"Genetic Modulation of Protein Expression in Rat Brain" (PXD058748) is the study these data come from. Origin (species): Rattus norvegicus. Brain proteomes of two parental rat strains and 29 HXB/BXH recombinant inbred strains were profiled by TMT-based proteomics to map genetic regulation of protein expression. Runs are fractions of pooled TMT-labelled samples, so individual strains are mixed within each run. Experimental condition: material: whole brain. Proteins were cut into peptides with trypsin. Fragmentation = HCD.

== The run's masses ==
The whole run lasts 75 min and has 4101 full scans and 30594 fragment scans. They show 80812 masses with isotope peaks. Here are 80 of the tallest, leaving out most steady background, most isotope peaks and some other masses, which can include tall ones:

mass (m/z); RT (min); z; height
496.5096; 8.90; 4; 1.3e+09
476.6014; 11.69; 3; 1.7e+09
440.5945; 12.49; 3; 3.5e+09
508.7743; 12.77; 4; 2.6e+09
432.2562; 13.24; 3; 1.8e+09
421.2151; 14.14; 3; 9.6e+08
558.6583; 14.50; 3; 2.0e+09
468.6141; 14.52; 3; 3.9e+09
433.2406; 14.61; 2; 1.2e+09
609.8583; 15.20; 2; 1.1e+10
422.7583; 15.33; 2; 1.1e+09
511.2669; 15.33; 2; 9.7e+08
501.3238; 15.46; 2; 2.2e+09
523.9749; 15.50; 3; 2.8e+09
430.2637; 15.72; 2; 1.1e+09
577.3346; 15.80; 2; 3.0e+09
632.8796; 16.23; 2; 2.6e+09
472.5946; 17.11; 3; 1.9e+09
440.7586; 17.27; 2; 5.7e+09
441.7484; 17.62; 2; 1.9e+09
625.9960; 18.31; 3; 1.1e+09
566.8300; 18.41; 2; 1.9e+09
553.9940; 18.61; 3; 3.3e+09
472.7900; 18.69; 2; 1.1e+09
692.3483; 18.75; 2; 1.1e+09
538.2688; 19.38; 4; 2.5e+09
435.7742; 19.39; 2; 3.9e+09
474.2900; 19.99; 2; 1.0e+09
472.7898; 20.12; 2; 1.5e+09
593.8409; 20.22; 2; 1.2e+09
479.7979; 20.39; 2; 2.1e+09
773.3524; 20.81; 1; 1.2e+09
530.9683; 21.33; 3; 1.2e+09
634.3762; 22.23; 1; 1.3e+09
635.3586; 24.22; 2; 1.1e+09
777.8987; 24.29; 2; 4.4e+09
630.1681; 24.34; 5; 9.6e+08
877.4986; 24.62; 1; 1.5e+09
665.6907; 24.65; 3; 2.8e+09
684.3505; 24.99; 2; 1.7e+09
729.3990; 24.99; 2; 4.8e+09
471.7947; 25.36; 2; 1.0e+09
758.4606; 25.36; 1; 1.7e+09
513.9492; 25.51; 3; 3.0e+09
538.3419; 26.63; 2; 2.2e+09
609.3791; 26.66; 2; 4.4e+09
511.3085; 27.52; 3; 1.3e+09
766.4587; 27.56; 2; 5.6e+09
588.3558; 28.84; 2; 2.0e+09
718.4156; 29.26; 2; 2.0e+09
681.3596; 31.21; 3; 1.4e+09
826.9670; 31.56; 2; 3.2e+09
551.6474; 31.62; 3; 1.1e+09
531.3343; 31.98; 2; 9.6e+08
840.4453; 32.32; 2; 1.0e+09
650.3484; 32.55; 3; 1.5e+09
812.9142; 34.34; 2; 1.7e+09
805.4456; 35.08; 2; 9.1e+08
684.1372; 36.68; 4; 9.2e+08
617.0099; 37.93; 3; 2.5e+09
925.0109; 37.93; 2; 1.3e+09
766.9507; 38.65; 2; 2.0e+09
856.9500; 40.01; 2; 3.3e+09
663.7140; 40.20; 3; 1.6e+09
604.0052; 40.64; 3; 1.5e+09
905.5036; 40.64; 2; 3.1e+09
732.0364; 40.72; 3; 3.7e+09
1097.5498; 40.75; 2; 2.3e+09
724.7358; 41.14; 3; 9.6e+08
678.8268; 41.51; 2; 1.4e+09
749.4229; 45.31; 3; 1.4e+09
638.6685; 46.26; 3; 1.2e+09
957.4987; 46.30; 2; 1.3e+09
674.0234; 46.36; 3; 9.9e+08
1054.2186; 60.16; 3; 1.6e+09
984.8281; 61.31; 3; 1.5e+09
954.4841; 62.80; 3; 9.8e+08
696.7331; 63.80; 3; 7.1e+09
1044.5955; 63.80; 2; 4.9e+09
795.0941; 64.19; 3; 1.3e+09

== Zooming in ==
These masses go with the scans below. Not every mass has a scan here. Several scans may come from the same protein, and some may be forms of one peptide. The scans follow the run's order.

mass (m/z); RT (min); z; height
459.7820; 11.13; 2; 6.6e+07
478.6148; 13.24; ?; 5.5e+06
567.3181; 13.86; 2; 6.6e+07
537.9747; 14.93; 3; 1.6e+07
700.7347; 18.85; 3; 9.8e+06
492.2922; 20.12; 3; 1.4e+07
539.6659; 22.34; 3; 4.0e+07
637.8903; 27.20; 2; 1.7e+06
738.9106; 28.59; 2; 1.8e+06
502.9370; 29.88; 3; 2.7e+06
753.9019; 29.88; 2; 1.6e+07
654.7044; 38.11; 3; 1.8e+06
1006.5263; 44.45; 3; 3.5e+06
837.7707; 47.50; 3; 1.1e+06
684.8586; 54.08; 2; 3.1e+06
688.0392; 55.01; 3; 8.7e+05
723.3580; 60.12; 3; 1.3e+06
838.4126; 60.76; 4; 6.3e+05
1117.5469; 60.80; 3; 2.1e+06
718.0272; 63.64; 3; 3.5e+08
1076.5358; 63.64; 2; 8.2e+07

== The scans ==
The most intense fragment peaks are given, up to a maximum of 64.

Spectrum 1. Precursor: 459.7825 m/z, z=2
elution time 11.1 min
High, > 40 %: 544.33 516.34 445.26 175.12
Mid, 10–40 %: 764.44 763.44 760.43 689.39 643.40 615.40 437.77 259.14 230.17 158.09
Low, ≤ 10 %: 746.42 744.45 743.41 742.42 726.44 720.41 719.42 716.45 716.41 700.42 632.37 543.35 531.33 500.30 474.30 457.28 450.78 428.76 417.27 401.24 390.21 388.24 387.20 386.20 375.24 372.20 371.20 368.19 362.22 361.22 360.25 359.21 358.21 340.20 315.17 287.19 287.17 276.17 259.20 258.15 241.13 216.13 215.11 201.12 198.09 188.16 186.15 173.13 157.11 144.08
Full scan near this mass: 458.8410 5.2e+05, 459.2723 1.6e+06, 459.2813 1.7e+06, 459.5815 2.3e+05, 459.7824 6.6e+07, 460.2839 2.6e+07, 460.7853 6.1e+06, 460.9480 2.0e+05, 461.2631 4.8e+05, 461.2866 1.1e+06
Peak assignments:
175.12,y1 +R
276.17,y2 +T
375.24,y3 +V
474.30,y4 +V
531.33,y5 +G
632.37,y6 +T
287.19,b1 +(tmt)-G
388.24,b2 +T
445.26,b3 +G
544.33,b4 +V
643.40,b5 +V
744.45,b6 +T
157.11,y1-H2O
158.09,y1-NH3
259.14,y2-NH3
358.21,y3-NH3
457.28,y4-NH3
726.44,b6-H2O
259.20,a1
360.25,a2
417.27,a3
516.34,a4
615.40,a5
716.45,a6
450.78,parent-H2O 2+
173.13,internal VT-CO
201.12,internal VT
258.15,internal TGV
230.17,whole tag
Sequences that fit:
#1 (tmt)-GTGVVTR (confident, 99%)
Source protein: Dynamin-1-like protein (Dnm1l, O35303)

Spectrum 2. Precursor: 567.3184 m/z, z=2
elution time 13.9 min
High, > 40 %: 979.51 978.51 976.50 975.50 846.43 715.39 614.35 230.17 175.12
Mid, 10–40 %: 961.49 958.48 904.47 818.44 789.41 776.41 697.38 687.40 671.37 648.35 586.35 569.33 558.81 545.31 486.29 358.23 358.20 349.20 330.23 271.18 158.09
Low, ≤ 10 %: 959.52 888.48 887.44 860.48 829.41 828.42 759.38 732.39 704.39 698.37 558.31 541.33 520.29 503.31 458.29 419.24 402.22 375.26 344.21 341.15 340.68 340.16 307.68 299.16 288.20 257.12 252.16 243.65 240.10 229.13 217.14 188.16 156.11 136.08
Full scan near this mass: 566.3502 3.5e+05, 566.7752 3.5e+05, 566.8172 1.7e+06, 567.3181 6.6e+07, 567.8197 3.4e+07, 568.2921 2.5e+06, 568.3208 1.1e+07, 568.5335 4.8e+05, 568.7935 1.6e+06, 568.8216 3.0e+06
Peak assignments:
175.12,y1 +R
288.20,y2 +L
419.24,y3 +M
520.29,y4 +T
648.35,y5 +Q
776.41,y6 +Q
358.23,b1 +(tmt)-Q
486.29,b2 +Q
614.35,b3 +Q
715.39,b4 +T
846.43,b5 +M
959.52,b6 +L
158.09,y1-NH3
271.18,y2-NH3
402.22,y3-NH3
759.38,y6-NH3
697.38,b4-H2O
698.37,b4-NH3
828.42,b5-H2O
829.41,b5-NH3
330.23,a1
458.29,a2
586.35,a3
687.40,a4
818.44,a5
558.31,parent-H2O 2+
558.81,parent-NH3 2+
229.13,internal QQ-CO
257.12,internal QQ
230.17,whole tag
Sequences that fit:
#1 (tmt)-QQQTMLR (confident, 99%)
Source protein: Phosphofurin acidic cluster sorting protein 1 (Pacs1, O88588)

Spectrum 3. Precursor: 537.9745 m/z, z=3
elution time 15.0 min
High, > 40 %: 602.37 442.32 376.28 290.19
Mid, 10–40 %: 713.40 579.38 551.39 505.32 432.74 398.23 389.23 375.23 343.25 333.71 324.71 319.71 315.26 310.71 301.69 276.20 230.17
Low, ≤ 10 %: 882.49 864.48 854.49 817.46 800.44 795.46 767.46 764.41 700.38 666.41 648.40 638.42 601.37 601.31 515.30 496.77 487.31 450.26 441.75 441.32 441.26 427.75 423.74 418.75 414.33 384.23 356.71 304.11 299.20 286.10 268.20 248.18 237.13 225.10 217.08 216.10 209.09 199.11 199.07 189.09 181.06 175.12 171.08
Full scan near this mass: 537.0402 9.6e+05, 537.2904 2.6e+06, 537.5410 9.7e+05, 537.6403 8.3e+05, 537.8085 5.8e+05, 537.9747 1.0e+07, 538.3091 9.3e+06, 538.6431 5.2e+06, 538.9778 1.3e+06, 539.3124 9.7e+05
Peak assignments:
376.28,y1 +K(tmt)
505.32,y2 +E
602.37,y3 +P
301.69,y3 2+
817.46,y5 +SQ
343.25,b1 +(tmt)-I
442.32,b2 +V
579.38,b3 +H
290.19,b3 2+
666.41,b4 +S
333.71,b4 2+
795.46,b5 +E
398.23,b5 2+
882.49,b6 +S
441.75,b6 2+
487.31,y2-H2O
713.40,y4-NH3
356.71,y4-H2O 2+
800.44,y5-NH3
648.40,b4-H2O
324.71,b4-H2O 2+
389.23,b5-H2O 2+
864.48,b6-H2O
432.74,b6-H2O 2+
496.77,b7-H2O 2+
315.26,a1
414.33,a2
551.39,a3
638.42,a4
767.46,a5
854.49,a6
189.09,internal SE-CO
199.07,internal SE-H2O
216.10,internal SQ
217.08,internal SE
225.10,internal HS
237.13,internal VH
286.10,internal SES-H2O
304.11,internal SES
230.17,whole tag
Sequences that fit:
#1 (tmt)-IVHSESQPEK(tmt) (confident, 99%)
Source protein: Protein Shroom2 (Shroom2, Q7TP36)

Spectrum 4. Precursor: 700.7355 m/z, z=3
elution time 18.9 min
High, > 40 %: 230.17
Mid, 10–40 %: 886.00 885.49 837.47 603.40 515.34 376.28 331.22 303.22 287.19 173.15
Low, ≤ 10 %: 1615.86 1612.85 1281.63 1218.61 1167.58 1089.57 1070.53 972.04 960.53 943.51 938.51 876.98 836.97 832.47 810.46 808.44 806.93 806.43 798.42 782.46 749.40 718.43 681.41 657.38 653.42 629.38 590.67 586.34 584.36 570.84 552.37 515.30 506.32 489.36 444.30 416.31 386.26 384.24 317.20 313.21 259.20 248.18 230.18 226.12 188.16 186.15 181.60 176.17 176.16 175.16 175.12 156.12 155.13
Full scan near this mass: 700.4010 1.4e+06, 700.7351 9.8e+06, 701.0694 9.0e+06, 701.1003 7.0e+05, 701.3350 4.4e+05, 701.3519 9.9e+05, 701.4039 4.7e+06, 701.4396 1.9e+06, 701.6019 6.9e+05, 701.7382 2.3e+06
Peak assignments:
376.28,y1 +K(tmt)
489.36,y2 +L
603.40,y3 +N
718.43,y4 +D
832.47,y5 +N
960.53,y6 +Q
1089.57,y7 +E
1218.61,y8 +E
836.97,y10 2+ +PK(tmt)
885.49,y11 2+ +P
590.67,y11 3+
331.22,b1 +(tmt)-T
506.32,b5 2+
570.84,b6 2+ +E
749.40,b9 2+ +QND
806.43,b10 2+ +N
943.51,y6-NH3
876.98,y11-NH3 2+
303.22,a1
552.37,internal PPK(tmt)
584.36,internal PK(tmt)E
681.41,internal PPK(tmt)E
810.46,internal PPK(tmt)EE
938.51,internal PPK(tmt)EEQ
230.17,whole tag
806.93,b10 2+ isotope
837.47,y10 2+ isotope
886.00,y11 2+ isotope
Sequences that fit:
#1 (tmt)-TPPK(tmt)EEQNDNLK(tmt) (confident, 99%)
Source protein: Protein odr-4 homolog (Odr4, A0A8I6AVP7)

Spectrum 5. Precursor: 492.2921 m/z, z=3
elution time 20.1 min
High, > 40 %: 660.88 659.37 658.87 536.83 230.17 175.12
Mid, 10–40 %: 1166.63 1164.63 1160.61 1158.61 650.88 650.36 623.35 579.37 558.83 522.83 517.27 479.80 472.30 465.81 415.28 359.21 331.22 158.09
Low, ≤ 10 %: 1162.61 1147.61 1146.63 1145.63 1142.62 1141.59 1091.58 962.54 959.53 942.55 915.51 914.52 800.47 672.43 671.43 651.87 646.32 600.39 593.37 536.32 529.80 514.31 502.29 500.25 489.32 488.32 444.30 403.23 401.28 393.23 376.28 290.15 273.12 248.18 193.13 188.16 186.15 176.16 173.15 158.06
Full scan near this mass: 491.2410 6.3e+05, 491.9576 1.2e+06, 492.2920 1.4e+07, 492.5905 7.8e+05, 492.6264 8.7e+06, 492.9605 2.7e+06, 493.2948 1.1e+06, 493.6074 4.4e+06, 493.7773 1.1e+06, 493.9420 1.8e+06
Peak assignments:
175.12,y1 +R
290.15,y2 +D
403.23,y3 +L
517.27,y4 +N
646.32,y5 +E
502.29,y6 2+ +K(tmt)
558.83,y7 2+ +L
359.21,b1 +(tmt)-E
472.30,b2 +L
415.28,b3 2+ +K(tmt)
479.80,b4 2+ +E
536.83,b5 2+ +N
593.37,b6 2+ +L
650.88,b7 2+ +D
158.09,y1-NH3
273.12,y2-NH3
500.25,y4-NH3
331.22,a1
444.30,a2
600.39,internal LK(tmt)E
230.17,whole tag
Sequences that fit:
#1 (tmt)-ELK(tmt)ENLDR (confident, 99%)
Source protein: Protein Shroom2 (Shroom2, Q7TP36)

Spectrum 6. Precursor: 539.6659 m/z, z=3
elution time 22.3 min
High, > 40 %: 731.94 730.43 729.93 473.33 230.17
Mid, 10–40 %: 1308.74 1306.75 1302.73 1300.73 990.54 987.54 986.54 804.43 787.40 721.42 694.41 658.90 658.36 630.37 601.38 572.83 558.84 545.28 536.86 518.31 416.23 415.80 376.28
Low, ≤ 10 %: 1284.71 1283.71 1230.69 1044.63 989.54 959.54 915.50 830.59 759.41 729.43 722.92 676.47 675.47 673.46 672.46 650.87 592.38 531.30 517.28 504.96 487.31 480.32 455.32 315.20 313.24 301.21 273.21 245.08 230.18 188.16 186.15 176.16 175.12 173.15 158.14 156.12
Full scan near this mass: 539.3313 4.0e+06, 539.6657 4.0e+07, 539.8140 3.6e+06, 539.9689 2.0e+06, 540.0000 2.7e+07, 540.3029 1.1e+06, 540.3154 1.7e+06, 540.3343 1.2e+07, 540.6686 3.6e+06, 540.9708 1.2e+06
Peak assignments:
376.28,y1 +K(tmt)
473.33,y2 +P
830.59,y3 +K(tmt)
415.80,y3 2+
480.32,y4 2+ +E
536.86,y5 2+ +L
601.38,y6 2+ +E
658.90,y7 2+ +D
301.21,b1 +(tmt)-A
416.23,b2 +D
545.28,b3 +E
658.36,b4 +L
787.40,b5 +E
572.83,b6 2+ +K(tmt)
455.32,y2-H2O
592.38,y6-H2O 2+
273.21,a1
517.28,a3
630.37,a4
759.41,a5
729.43,internal ELEK(tmt)
230.17,whole tag
Sequences that fit:
#1 (tmt)-ADELEK(tmt)PK(tmt) (confident, 99%)
Source protein: Craniofacial development protein 1 (Cfdp1, Q75UQ2)

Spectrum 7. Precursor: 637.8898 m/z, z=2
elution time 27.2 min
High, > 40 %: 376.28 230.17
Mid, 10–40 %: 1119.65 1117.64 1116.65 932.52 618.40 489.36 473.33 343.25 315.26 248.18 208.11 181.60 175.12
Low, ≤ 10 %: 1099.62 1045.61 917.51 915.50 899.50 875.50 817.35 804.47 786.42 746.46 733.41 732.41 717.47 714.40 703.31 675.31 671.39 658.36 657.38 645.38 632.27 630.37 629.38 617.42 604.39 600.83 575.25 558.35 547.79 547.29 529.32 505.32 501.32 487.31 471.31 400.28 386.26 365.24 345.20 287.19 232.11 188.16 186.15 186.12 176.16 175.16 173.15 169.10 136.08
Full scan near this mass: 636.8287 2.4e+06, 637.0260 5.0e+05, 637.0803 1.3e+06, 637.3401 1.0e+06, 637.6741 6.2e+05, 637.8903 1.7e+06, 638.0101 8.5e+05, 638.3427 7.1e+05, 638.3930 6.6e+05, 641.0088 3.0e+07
Peak assignments:
376.28,y1 +K(tmt)
489.36,y2 +L
617.42,y3 +Q
746.46,y4 +E
875.50,y5 +E
932.52,y6 +G
343.25,b1 +(tmt)-L
400.28,b2 +G
529.32,b3 +E
658.36,b4 +E
786.42,b5 +Q
899.50,b6 +L
915.50,y6-NH3
315.26,a1
501.32,a3
630.37,a4
629.38,parent-NH3 2+
230.17,whole tag
Sequences that fit:
#1 (tmt)-LGEEQLK(tmt) (tentative, 60%)
#2 (tmt)-LGEEQIK(tmt) (tentative, 40%)
Mass alone cannot separate the I and L versions.
Source protein: Protein Shroom2 (Shroom2, Q7TP36) (or a close relative)

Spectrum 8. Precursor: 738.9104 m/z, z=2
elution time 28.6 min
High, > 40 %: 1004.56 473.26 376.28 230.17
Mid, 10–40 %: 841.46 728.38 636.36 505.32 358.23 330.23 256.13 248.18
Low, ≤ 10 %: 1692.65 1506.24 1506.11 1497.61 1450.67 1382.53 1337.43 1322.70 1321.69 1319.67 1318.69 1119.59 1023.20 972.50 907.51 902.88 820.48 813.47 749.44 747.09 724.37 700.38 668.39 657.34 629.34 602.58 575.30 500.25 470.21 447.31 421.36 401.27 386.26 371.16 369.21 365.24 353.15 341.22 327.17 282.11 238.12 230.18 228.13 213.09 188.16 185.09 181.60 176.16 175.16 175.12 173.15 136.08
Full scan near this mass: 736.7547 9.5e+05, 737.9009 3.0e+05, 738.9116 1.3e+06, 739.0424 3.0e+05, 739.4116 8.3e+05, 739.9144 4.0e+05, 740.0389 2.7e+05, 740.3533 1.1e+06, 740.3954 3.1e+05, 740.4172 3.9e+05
Peak assignments:
376.28,y1 +K(tmt)
505.32,y2 +E
636.36,y3 +M
749.44,y4 +I
820.48,y5 +A
907.51,y6 +S
1004.56,y7 +P
1119.59,y8 +D
358.23,b1 +(tmt)-Q
473.26,b2 +D
657.34,b4 +PS
728.38,b5 +A
841.46,b6 +I
972.50,b7 +M
330.23,a1
629.34,a4
700.38,a5
813.47,a6
185.09,internal PS
213.09,internal DP
238.12,internal PSA-H2O
256.13,internal PSA
369.21,internal PSAI
371.16,internal DPSA
500.25,internal PSAIM
230.17,whole tag
Sequences that fit:
#1 (tmt)-QDPSAIMEK(tmt) (confident, 99%)
Source protein: Tumor necrosis factor receptor superfamily member 21 (Tnfrsf21, D3ZF92)

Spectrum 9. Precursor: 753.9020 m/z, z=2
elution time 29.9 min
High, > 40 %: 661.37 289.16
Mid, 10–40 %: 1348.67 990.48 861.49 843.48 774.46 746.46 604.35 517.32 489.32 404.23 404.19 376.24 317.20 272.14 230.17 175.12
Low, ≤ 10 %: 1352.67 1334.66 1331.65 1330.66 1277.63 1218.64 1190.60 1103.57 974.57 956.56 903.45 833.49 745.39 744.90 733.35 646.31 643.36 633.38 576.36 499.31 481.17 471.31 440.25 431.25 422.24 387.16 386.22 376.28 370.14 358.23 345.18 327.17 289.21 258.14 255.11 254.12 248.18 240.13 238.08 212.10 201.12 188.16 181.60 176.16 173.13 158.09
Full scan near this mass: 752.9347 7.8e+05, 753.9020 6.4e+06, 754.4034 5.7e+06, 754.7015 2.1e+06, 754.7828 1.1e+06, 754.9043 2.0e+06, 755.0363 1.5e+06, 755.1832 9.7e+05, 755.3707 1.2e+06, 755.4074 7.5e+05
Peak assignments:
175.12,y1 +R
289.16,y2 +N
404.19,y3 +D
646.31,y5 +LE
733.35,y6 +S
903.45,y8 +GI
990.48,y9 +S
1103.57,y10 +I
1190.60,y11 +S
317.20,b1 +(tmt)-S
404.23,b2 +S
517.32,b3 +I
604.35,b4 +S
661.37,b5 +G
774.46,b6 +I
861.49,b7 +S
974.57,b8 +L
1218.64,b10 +ED
158.09,y1-NH3
272.14,y2-NH3
387.16,y3-NH3
386.22,b2-H2O
499.31,b3-H2O
643.36,b5-H2O
843.48,b7-H2O
956.56,b8-H2O
289.21,a1
376.24,a2
489.32,a3
576.36,a4
633.38,a5
746.46,a6
833.49,a7
744.90,parent-H2O 2+
745.39,parent-NH3 2+
173.13,internal SI-CO
201.12,internal SI
240.13,internal ISG-H2O
258.14,internal ISG
345.18,internal SISG
230.17,whole tag
Sequences that fit:
#1 (tmt)-SSISGISLEDNR (confident, 99%)
Source protein: PDZ and LIM domain protein 4 (Pdlim4, P36202)

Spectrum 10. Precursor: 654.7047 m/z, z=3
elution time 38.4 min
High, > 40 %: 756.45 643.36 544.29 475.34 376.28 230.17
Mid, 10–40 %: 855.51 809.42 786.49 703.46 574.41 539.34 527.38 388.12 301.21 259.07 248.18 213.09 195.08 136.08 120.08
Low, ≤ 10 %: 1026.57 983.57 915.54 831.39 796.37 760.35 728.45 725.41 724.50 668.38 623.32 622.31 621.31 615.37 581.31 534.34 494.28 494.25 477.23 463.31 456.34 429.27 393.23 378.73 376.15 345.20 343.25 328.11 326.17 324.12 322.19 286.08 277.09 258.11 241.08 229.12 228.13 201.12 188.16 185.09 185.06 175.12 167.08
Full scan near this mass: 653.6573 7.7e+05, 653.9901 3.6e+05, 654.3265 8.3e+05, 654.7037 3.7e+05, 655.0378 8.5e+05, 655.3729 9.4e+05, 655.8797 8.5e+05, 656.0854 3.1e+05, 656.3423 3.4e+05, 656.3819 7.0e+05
Peak assignments:
376.28,y1 +K(tmt)
475.34,y2 +V
574.41,y3 +V
703.46,y4 +E
301.21,b1 +(tmt)-A
429.27,b2 +Q
544.29,b3 +D
643.36,b4 +V
756.45,b5 +L
855.51,b6 +V
983.57,b7 +Q
786.49,y5-CH4SO
915.54,y6-CH4SO
615.37,a4
728.45,a5
201.12,internal EV-CO
228.13,internal VQ
229.12,internal EV
258.11,internal QE
259.07,internal EM(ox)-H2O
277.09,internal EM(ox)
376.15,internal M(ox)EV
230.17,whole tag
Sequences that fit:
#1 (tmt)-AQDVLVQEM(ox)EVVK(tmt) (confident, 99%)
Source protein: Cell division cycle 5-like protein (Cdc5l, O08837)

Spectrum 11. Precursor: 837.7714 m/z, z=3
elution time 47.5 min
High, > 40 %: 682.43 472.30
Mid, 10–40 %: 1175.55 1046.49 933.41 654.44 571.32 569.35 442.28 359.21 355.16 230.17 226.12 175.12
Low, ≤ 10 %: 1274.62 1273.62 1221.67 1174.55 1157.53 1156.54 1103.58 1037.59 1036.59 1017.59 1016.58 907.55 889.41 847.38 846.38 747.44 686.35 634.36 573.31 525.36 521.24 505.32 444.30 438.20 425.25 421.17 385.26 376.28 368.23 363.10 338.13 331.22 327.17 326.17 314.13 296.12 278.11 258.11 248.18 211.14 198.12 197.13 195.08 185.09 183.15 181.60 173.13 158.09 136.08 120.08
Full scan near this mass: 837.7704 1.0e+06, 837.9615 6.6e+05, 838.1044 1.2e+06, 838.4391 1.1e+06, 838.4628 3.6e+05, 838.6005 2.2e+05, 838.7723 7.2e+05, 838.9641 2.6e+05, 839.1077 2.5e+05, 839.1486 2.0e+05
Peak assignments:
175.12,y1 +R
385.26,y3 +PL
442.28,y4 +G
571.32,y5 +E
686.35,y6 +D
846.38,y7 +C(cam)
933.41,y8 +S
1046.49,y9 +L
1174.55,y10 +Q
1273.62,y11 +V
359.21,b1 +(tmt)-E
472.30,b2 +L
569.35,b3 +P
682.43,b4 +L
907.55,b6 +PQ
1036.59,b7 +E
158.09,y1-NH3
368.23,y3-NH3
425.25,y4-NH3
1156.54,y10-H2O
1157.53,y10-NH3
331.22,a1
444.30,a2
654.44,a4
183.15,internal LP-CO
198.12,internal PQ-CO
211.14,internal LP
226.12,internal PQ
258.11,internal QE
355.16,internal PQE
363.10,internal SC(cam)D
230.17,whole tag
847.38,y7 isotope
1037.59,b7 isotope
1175.55,y10 isotope
1274.62,y11 isotope
Sequences that fit:
#1 (tmt)-ELPLPQETTVQLSC(cam)DEGPLR (confident, 99%)
Source protein: Immunoglobulin superfamily, DCC subclass, member 4 (Igdcc4, A0ABK0LS12)

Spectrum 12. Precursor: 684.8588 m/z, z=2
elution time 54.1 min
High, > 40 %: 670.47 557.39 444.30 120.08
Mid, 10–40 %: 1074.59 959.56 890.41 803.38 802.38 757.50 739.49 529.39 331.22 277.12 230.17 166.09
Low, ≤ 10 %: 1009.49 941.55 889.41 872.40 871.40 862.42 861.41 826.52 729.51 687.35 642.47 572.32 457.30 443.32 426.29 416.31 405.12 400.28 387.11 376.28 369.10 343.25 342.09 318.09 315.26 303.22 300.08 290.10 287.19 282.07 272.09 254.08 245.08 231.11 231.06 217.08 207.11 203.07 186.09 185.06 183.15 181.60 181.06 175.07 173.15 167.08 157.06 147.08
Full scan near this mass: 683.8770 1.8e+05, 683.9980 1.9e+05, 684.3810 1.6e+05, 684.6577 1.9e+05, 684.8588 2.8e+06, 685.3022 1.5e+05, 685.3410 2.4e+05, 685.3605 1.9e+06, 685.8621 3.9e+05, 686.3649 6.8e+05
Peak assignments:
166.09,y1 +F
331.22,b1 +(tmt)-T
444.30,b2 +L
557.39,b3 +L
670.47,b4 +L
757.50,b5 +S
959.56,b7 +SD
1074.59,b8 +D
277.12,y2-H2O
426.29,b2-H2O
739.49,b5-H2O
826.52,b6-H2O
941.55,b7-H2O
303.22,a1
416.31,a2
529.39,a3
642.47,a4
729.51,a5
147.08,internal SS-CO
157.06,internal SS-H2O
175.07,internal SS
185.06,internal SD-H2O
203.07,internal SD
217.08,internal DE-CO
231.06,internal DD
245.08,internal DE
272.09,internal SSD-H2O
290.10,internal SSD
300.08,internal SDD-H2O
318.09,internal SDD
405.12,internal SSDD
120.08,imm(F)
230.17,whole tag
Sequences that fit:
#1 (tmt)-TLLLSSDDEF (confident, 99%)
Source protein: Transmembrane protein 184B (Tmem184b, A0A0G2K0C2)

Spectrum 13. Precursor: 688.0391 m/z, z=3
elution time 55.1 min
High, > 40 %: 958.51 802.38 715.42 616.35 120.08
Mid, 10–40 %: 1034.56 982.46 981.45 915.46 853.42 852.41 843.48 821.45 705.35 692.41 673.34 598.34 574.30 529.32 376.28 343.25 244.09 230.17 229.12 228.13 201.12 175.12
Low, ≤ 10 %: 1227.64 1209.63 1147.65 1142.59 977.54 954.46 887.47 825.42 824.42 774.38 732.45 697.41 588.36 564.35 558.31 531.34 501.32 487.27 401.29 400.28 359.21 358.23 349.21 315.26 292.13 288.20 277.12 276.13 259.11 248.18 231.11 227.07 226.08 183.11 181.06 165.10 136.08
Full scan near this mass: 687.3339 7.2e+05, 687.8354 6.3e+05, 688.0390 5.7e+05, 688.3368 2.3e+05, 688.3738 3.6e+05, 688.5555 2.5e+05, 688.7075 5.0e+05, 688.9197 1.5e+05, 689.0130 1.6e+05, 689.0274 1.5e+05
Peak assignments:
175.12,y1 +R
288.20,y2 +L
401.29,y3 +I
564.35,y4 +Y
692.41,y6 +GA
821.45,y7 +E
977.54,y9 +GV
1034.56,y10 +G
1147.65,y11 +L
359.21,b1 +(tmt)-E
487.27,b2 +Q
558.31,b3 +A
673.34,b4 +D
802.38,b5 +E
915.46,b6 +L
1142.59,b9 +LGG
774.38,a5
887.47,a6
228.13,internal LGG
292.13,internal GAY
136.08,imm(Y)
230.17,whole tag
Sequences that fit:
#1 (tmt)-EQADELLGGVEGAYILR (confident, 99%)
Source protein: Chimaerin (Chn2, A6K0U4)

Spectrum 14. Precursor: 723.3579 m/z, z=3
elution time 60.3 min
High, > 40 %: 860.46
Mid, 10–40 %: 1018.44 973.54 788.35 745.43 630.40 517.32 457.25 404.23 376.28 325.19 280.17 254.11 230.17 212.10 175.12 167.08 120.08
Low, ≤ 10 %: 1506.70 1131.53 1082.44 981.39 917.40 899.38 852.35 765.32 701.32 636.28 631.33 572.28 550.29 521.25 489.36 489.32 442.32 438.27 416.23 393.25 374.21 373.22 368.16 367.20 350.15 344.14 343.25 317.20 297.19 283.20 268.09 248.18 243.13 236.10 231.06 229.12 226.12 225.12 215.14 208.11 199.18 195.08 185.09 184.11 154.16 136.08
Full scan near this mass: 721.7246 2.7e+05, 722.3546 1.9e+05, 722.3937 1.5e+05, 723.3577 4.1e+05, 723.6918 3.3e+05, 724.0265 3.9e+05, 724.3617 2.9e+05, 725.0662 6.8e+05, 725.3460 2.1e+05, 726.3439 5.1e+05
Peak assignments:
175.12,y1 +R
374.21,y3 +AQ
521.25,y4 +M(ox)
636.28,y5 +D
765.32,y6 +E
852.35,y7 +S
981.39,y8 +E
1082.44,y9 +T
317.20,b1 +(tmt)-S
404.23,b2 +S
517.32,b3 +L
630.40,b4 +L
745.43,b5 +D
860.46,b6 +D
973.54,b7 +L
457.25,y4-CH4SO
572.28,y5-CH4SO
701.32,y6-CH4SO
788.35,y7-CH4SO
917.40,y8-CH4SO
1018.44,y9-CH4SO
1131.53,y10-CH4SO
489.32,a3
344.14,internal LDD
230.17,whole tag
Sequences that fit:
#1 (tmt)-SSLLDDLLTESEDM(ox)AQR (confident, 99%)
Source protein: Dynamin-1-like protein (Dnm1l, O35303)

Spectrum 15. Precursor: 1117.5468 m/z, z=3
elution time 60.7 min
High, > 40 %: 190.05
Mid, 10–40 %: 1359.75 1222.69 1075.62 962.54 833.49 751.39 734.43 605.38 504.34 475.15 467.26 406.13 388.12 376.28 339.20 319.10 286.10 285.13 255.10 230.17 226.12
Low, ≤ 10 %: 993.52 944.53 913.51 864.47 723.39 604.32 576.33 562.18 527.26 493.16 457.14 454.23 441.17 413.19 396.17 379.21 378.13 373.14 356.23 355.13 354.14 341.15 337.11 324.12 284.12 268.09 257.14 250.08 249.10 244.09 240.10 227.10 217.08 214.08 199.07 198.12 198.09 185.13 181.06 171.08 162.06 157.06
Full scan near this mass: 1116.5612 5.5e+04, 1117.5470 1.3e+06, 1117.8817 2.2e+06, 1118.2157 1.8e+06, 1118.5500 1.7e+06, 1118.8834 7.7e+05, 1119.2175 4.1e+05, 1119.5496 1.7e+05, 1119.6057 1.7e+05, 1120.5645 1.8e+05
Peak assignments:
376.28,y1 +K(tmt)
504.34,y2 +Q
605.38,y3 +T
734.43,y4 +E
833.49,y5 +V
962.54,y6 +E
1075.62,y7 +I
1222.69,y8 +F
1359.75,y9 +H
913.51,y13 2+
190.05,b1 +(ac)-M(ox)
319.10,b2 +E
406.13,b3 +S
493.16,b4 +S
944.53,y6-H2O
255.10,b2-CH4SO
388.12,b3-H2O
475.15,b4-H2O
562.18,b5-H2O
162.06,a1
378.13,a3
185.13,internal AL
198.12,internal PQ-CO
199.07,internal ES-H2O
217.08,internal ES
226.12,internal PQ
257.14,internal HF-CO
285.13,internal HF
339.20,internal PQL
341.15,internal DPQ
379.21,internal LQH
413.19,internal QHF
454.23,internal DPQL
467.26,internal PQLQ
527.26,internal HFIE
604.32,internal PQLQH
751.39,internal PQLQHF
230.17,whole tag
Sequences that fit:
#1 (ac)-M(ox)ESSSSSSGSALAAVDPQLQHFIEVETQK(tmt) (confident, 99%)
Source protein: Mitochondrial import inner membrane translocase subunit Tim8 A (Timm8a, Q9WVA1)

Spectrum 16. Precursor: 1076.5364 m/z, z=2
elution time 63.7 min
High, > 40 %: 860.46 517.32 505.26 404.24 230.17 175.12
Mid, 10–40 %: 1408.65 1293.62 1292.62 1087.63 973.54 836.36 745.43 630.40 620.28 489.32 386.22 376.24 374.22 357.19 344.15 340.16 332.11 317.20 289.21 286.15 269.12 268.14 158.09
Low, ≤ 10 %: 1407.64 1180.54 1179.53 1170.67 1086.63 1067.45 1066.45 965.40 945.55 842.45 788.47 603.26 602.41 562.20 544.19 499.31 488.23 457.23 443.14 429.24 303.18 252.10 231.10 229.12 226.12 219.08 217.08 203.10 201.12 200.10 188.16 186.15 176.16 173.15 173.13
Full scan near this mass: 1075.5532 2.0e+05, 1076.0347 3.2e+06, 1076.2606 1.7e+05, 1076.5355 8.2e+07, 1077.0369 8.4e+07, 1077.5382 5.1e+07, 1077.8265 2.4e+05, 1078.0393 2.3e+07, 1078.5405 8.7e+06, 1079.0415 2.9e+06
Compared with scan 14, this peptide measures about 15.99 Da lighter. Recurring here: that scan's b2, b3, b4, b5, b6, b7, y1 and y3. Shifted by that mass: that scan's y4 to 505.26, y5 to 620.28, y7 to 836.36, y8 to 965.40, y9 to 1066.45.
Peak assignments:
175.12,y1 +R
303.18,y2 +Q
374.22,y3 +A
505.26,y4 +M
620.28,y5 +D
836.36,y7 +SE
965.40,y8 +E
1066.45,y9 +T
1179.53,y10 +L
1292.62,y11 +L
1407.64,y12 +D
317.20,b1 +(tmt)-S
404.24,b2 +S
517.32,b3 +L
630.40,b4 +L
745.43,b5 +D
860.46,b6 +D
973.54,b7 +L
1086.63,b8 +L
158.09,y1-NH3
286.15,y2-NH3
357.19,y3-NH3
488.23,y4-NH3
603.26,y5-NH3
386.22,b2-H2O
499.31,b3-H2O
842.45,b6-H2O
289.21,a1
376.24,a2
489.32,a3
602.41,a4
945.55,a7
173.13,internal SL-CO
200.10,internal AQ
201.12,internal SL
203.10,internal TE-CO
217.08,internal ES
229.12,internal LD
231.10,internal TE
332.11,internal SED
344.15,internal LDD
429.24,internal SLLD
457.23,internal LLDD
230.17,whole tag
1067.45,y9 isotope
1087.63,b8 isotope
1180.54,y10 isotope
1293.62,y11 isotope
Sequences that fit:
#1 (tmt)-SSLLDDLLTESEDMAQR (confident, 99%)
Source protein: Dynamin-1-like protein (Dnm1l, O35303)

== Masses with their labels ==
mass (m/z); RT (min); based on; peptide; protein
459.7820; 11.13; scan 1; (tmt)-GTGVVTR; Dnm1l
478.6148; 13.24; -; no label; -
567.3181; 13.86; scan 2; (tmt)-QQQTMLR; Pacs1
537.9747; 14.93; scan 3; (tmt)-IVHSESQPEK(tmt); Shroom2
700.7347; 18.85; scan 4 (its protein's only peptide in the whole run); (tmt)-TPPK(tmt)EEQNDNLK(tmt); Odr4 (rests on one peptide)
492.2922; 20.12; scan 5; (tmt)-ELK(tmt)ENLDR; Shroom2
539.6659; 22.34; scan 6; (tmt)-ADELEK(tmt)PK(tmt); Cfdp1
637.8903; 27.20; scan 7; (tmt)-LGEEQLK(tmt) (I or L uncertain); Shroom2 (or a close relative)
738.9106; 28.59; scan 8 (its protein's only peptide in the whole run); (tmt)-QDPSAIMEK(tmt); Tnfrsf21 (rests on one peptide)
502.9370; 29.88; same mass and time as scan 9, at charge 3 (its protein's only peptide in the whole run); (tmt)-SSISGISLEDNR; Pdlim4 (rests on one peptide)
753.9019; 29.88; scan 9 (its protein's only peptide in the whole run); (tmt)-SSISGISLEDNR; Pdlim4 (rests on one peptide)
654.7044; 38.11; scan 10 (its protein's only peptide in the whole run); (tmt)-AQDVLVQEM(ox)EVVK(tmt); Cdc5l (rests on one peptide)
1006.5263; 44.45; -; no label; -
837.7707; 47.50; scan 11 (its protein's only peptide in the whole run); (tmt)-ELPLPQETTVQLSC(cam)DEGPLR; Igdcc4 (rests on one peptide)
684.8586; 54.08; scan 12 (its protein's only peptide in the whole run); (tmt)-TLLLSSDDEF; Tmem184b (rests on one peptide)
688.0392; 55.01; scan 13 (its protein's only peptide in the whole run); (tmt)-EQADELLGGVEGAYILR; Chn2 (rests on one peptide)
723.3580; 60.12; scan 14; (tmt)-SSLLDDLLTESEDM(ox)AQR; Dnm1l
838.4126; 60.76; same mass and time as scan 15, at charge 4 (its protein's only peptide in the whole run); (ac)-M(ox)ESSSSSSGSALAAVDPQLQHFIEVETQK(tmt); Timm8a (rests on one peptide)
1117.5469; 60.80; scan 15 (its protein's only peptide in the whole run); (ac)-M(ox)ESSSSSSGSALAAVDPQLQHFIEVETQK(tmt); Timm8a (rests on one peptide)
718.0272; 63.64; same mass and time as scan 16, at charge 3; (tmt)-SSLLDDLLTESEDMAQR; Dnm1l
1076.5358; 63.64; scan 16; (tmt)-SSLLDDLLTESEDMAQR; Dnm1l

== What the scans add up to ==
- Scans 1, 14 and 16: 2 peptides of Dynamin-1-like protein (Dnm1l, O35303). These scans cover residues 54-60 and 712-728 of its 755 residues.
- Scans 3, 5 and 7: 3 peptides of Protein Shroom2 (Shroom2, Q7TP36). These scans cover residues 991-1000, 1354-1361 and 1405-1411 of its 1423 residues. 1 of the peptides could also come from a close relative.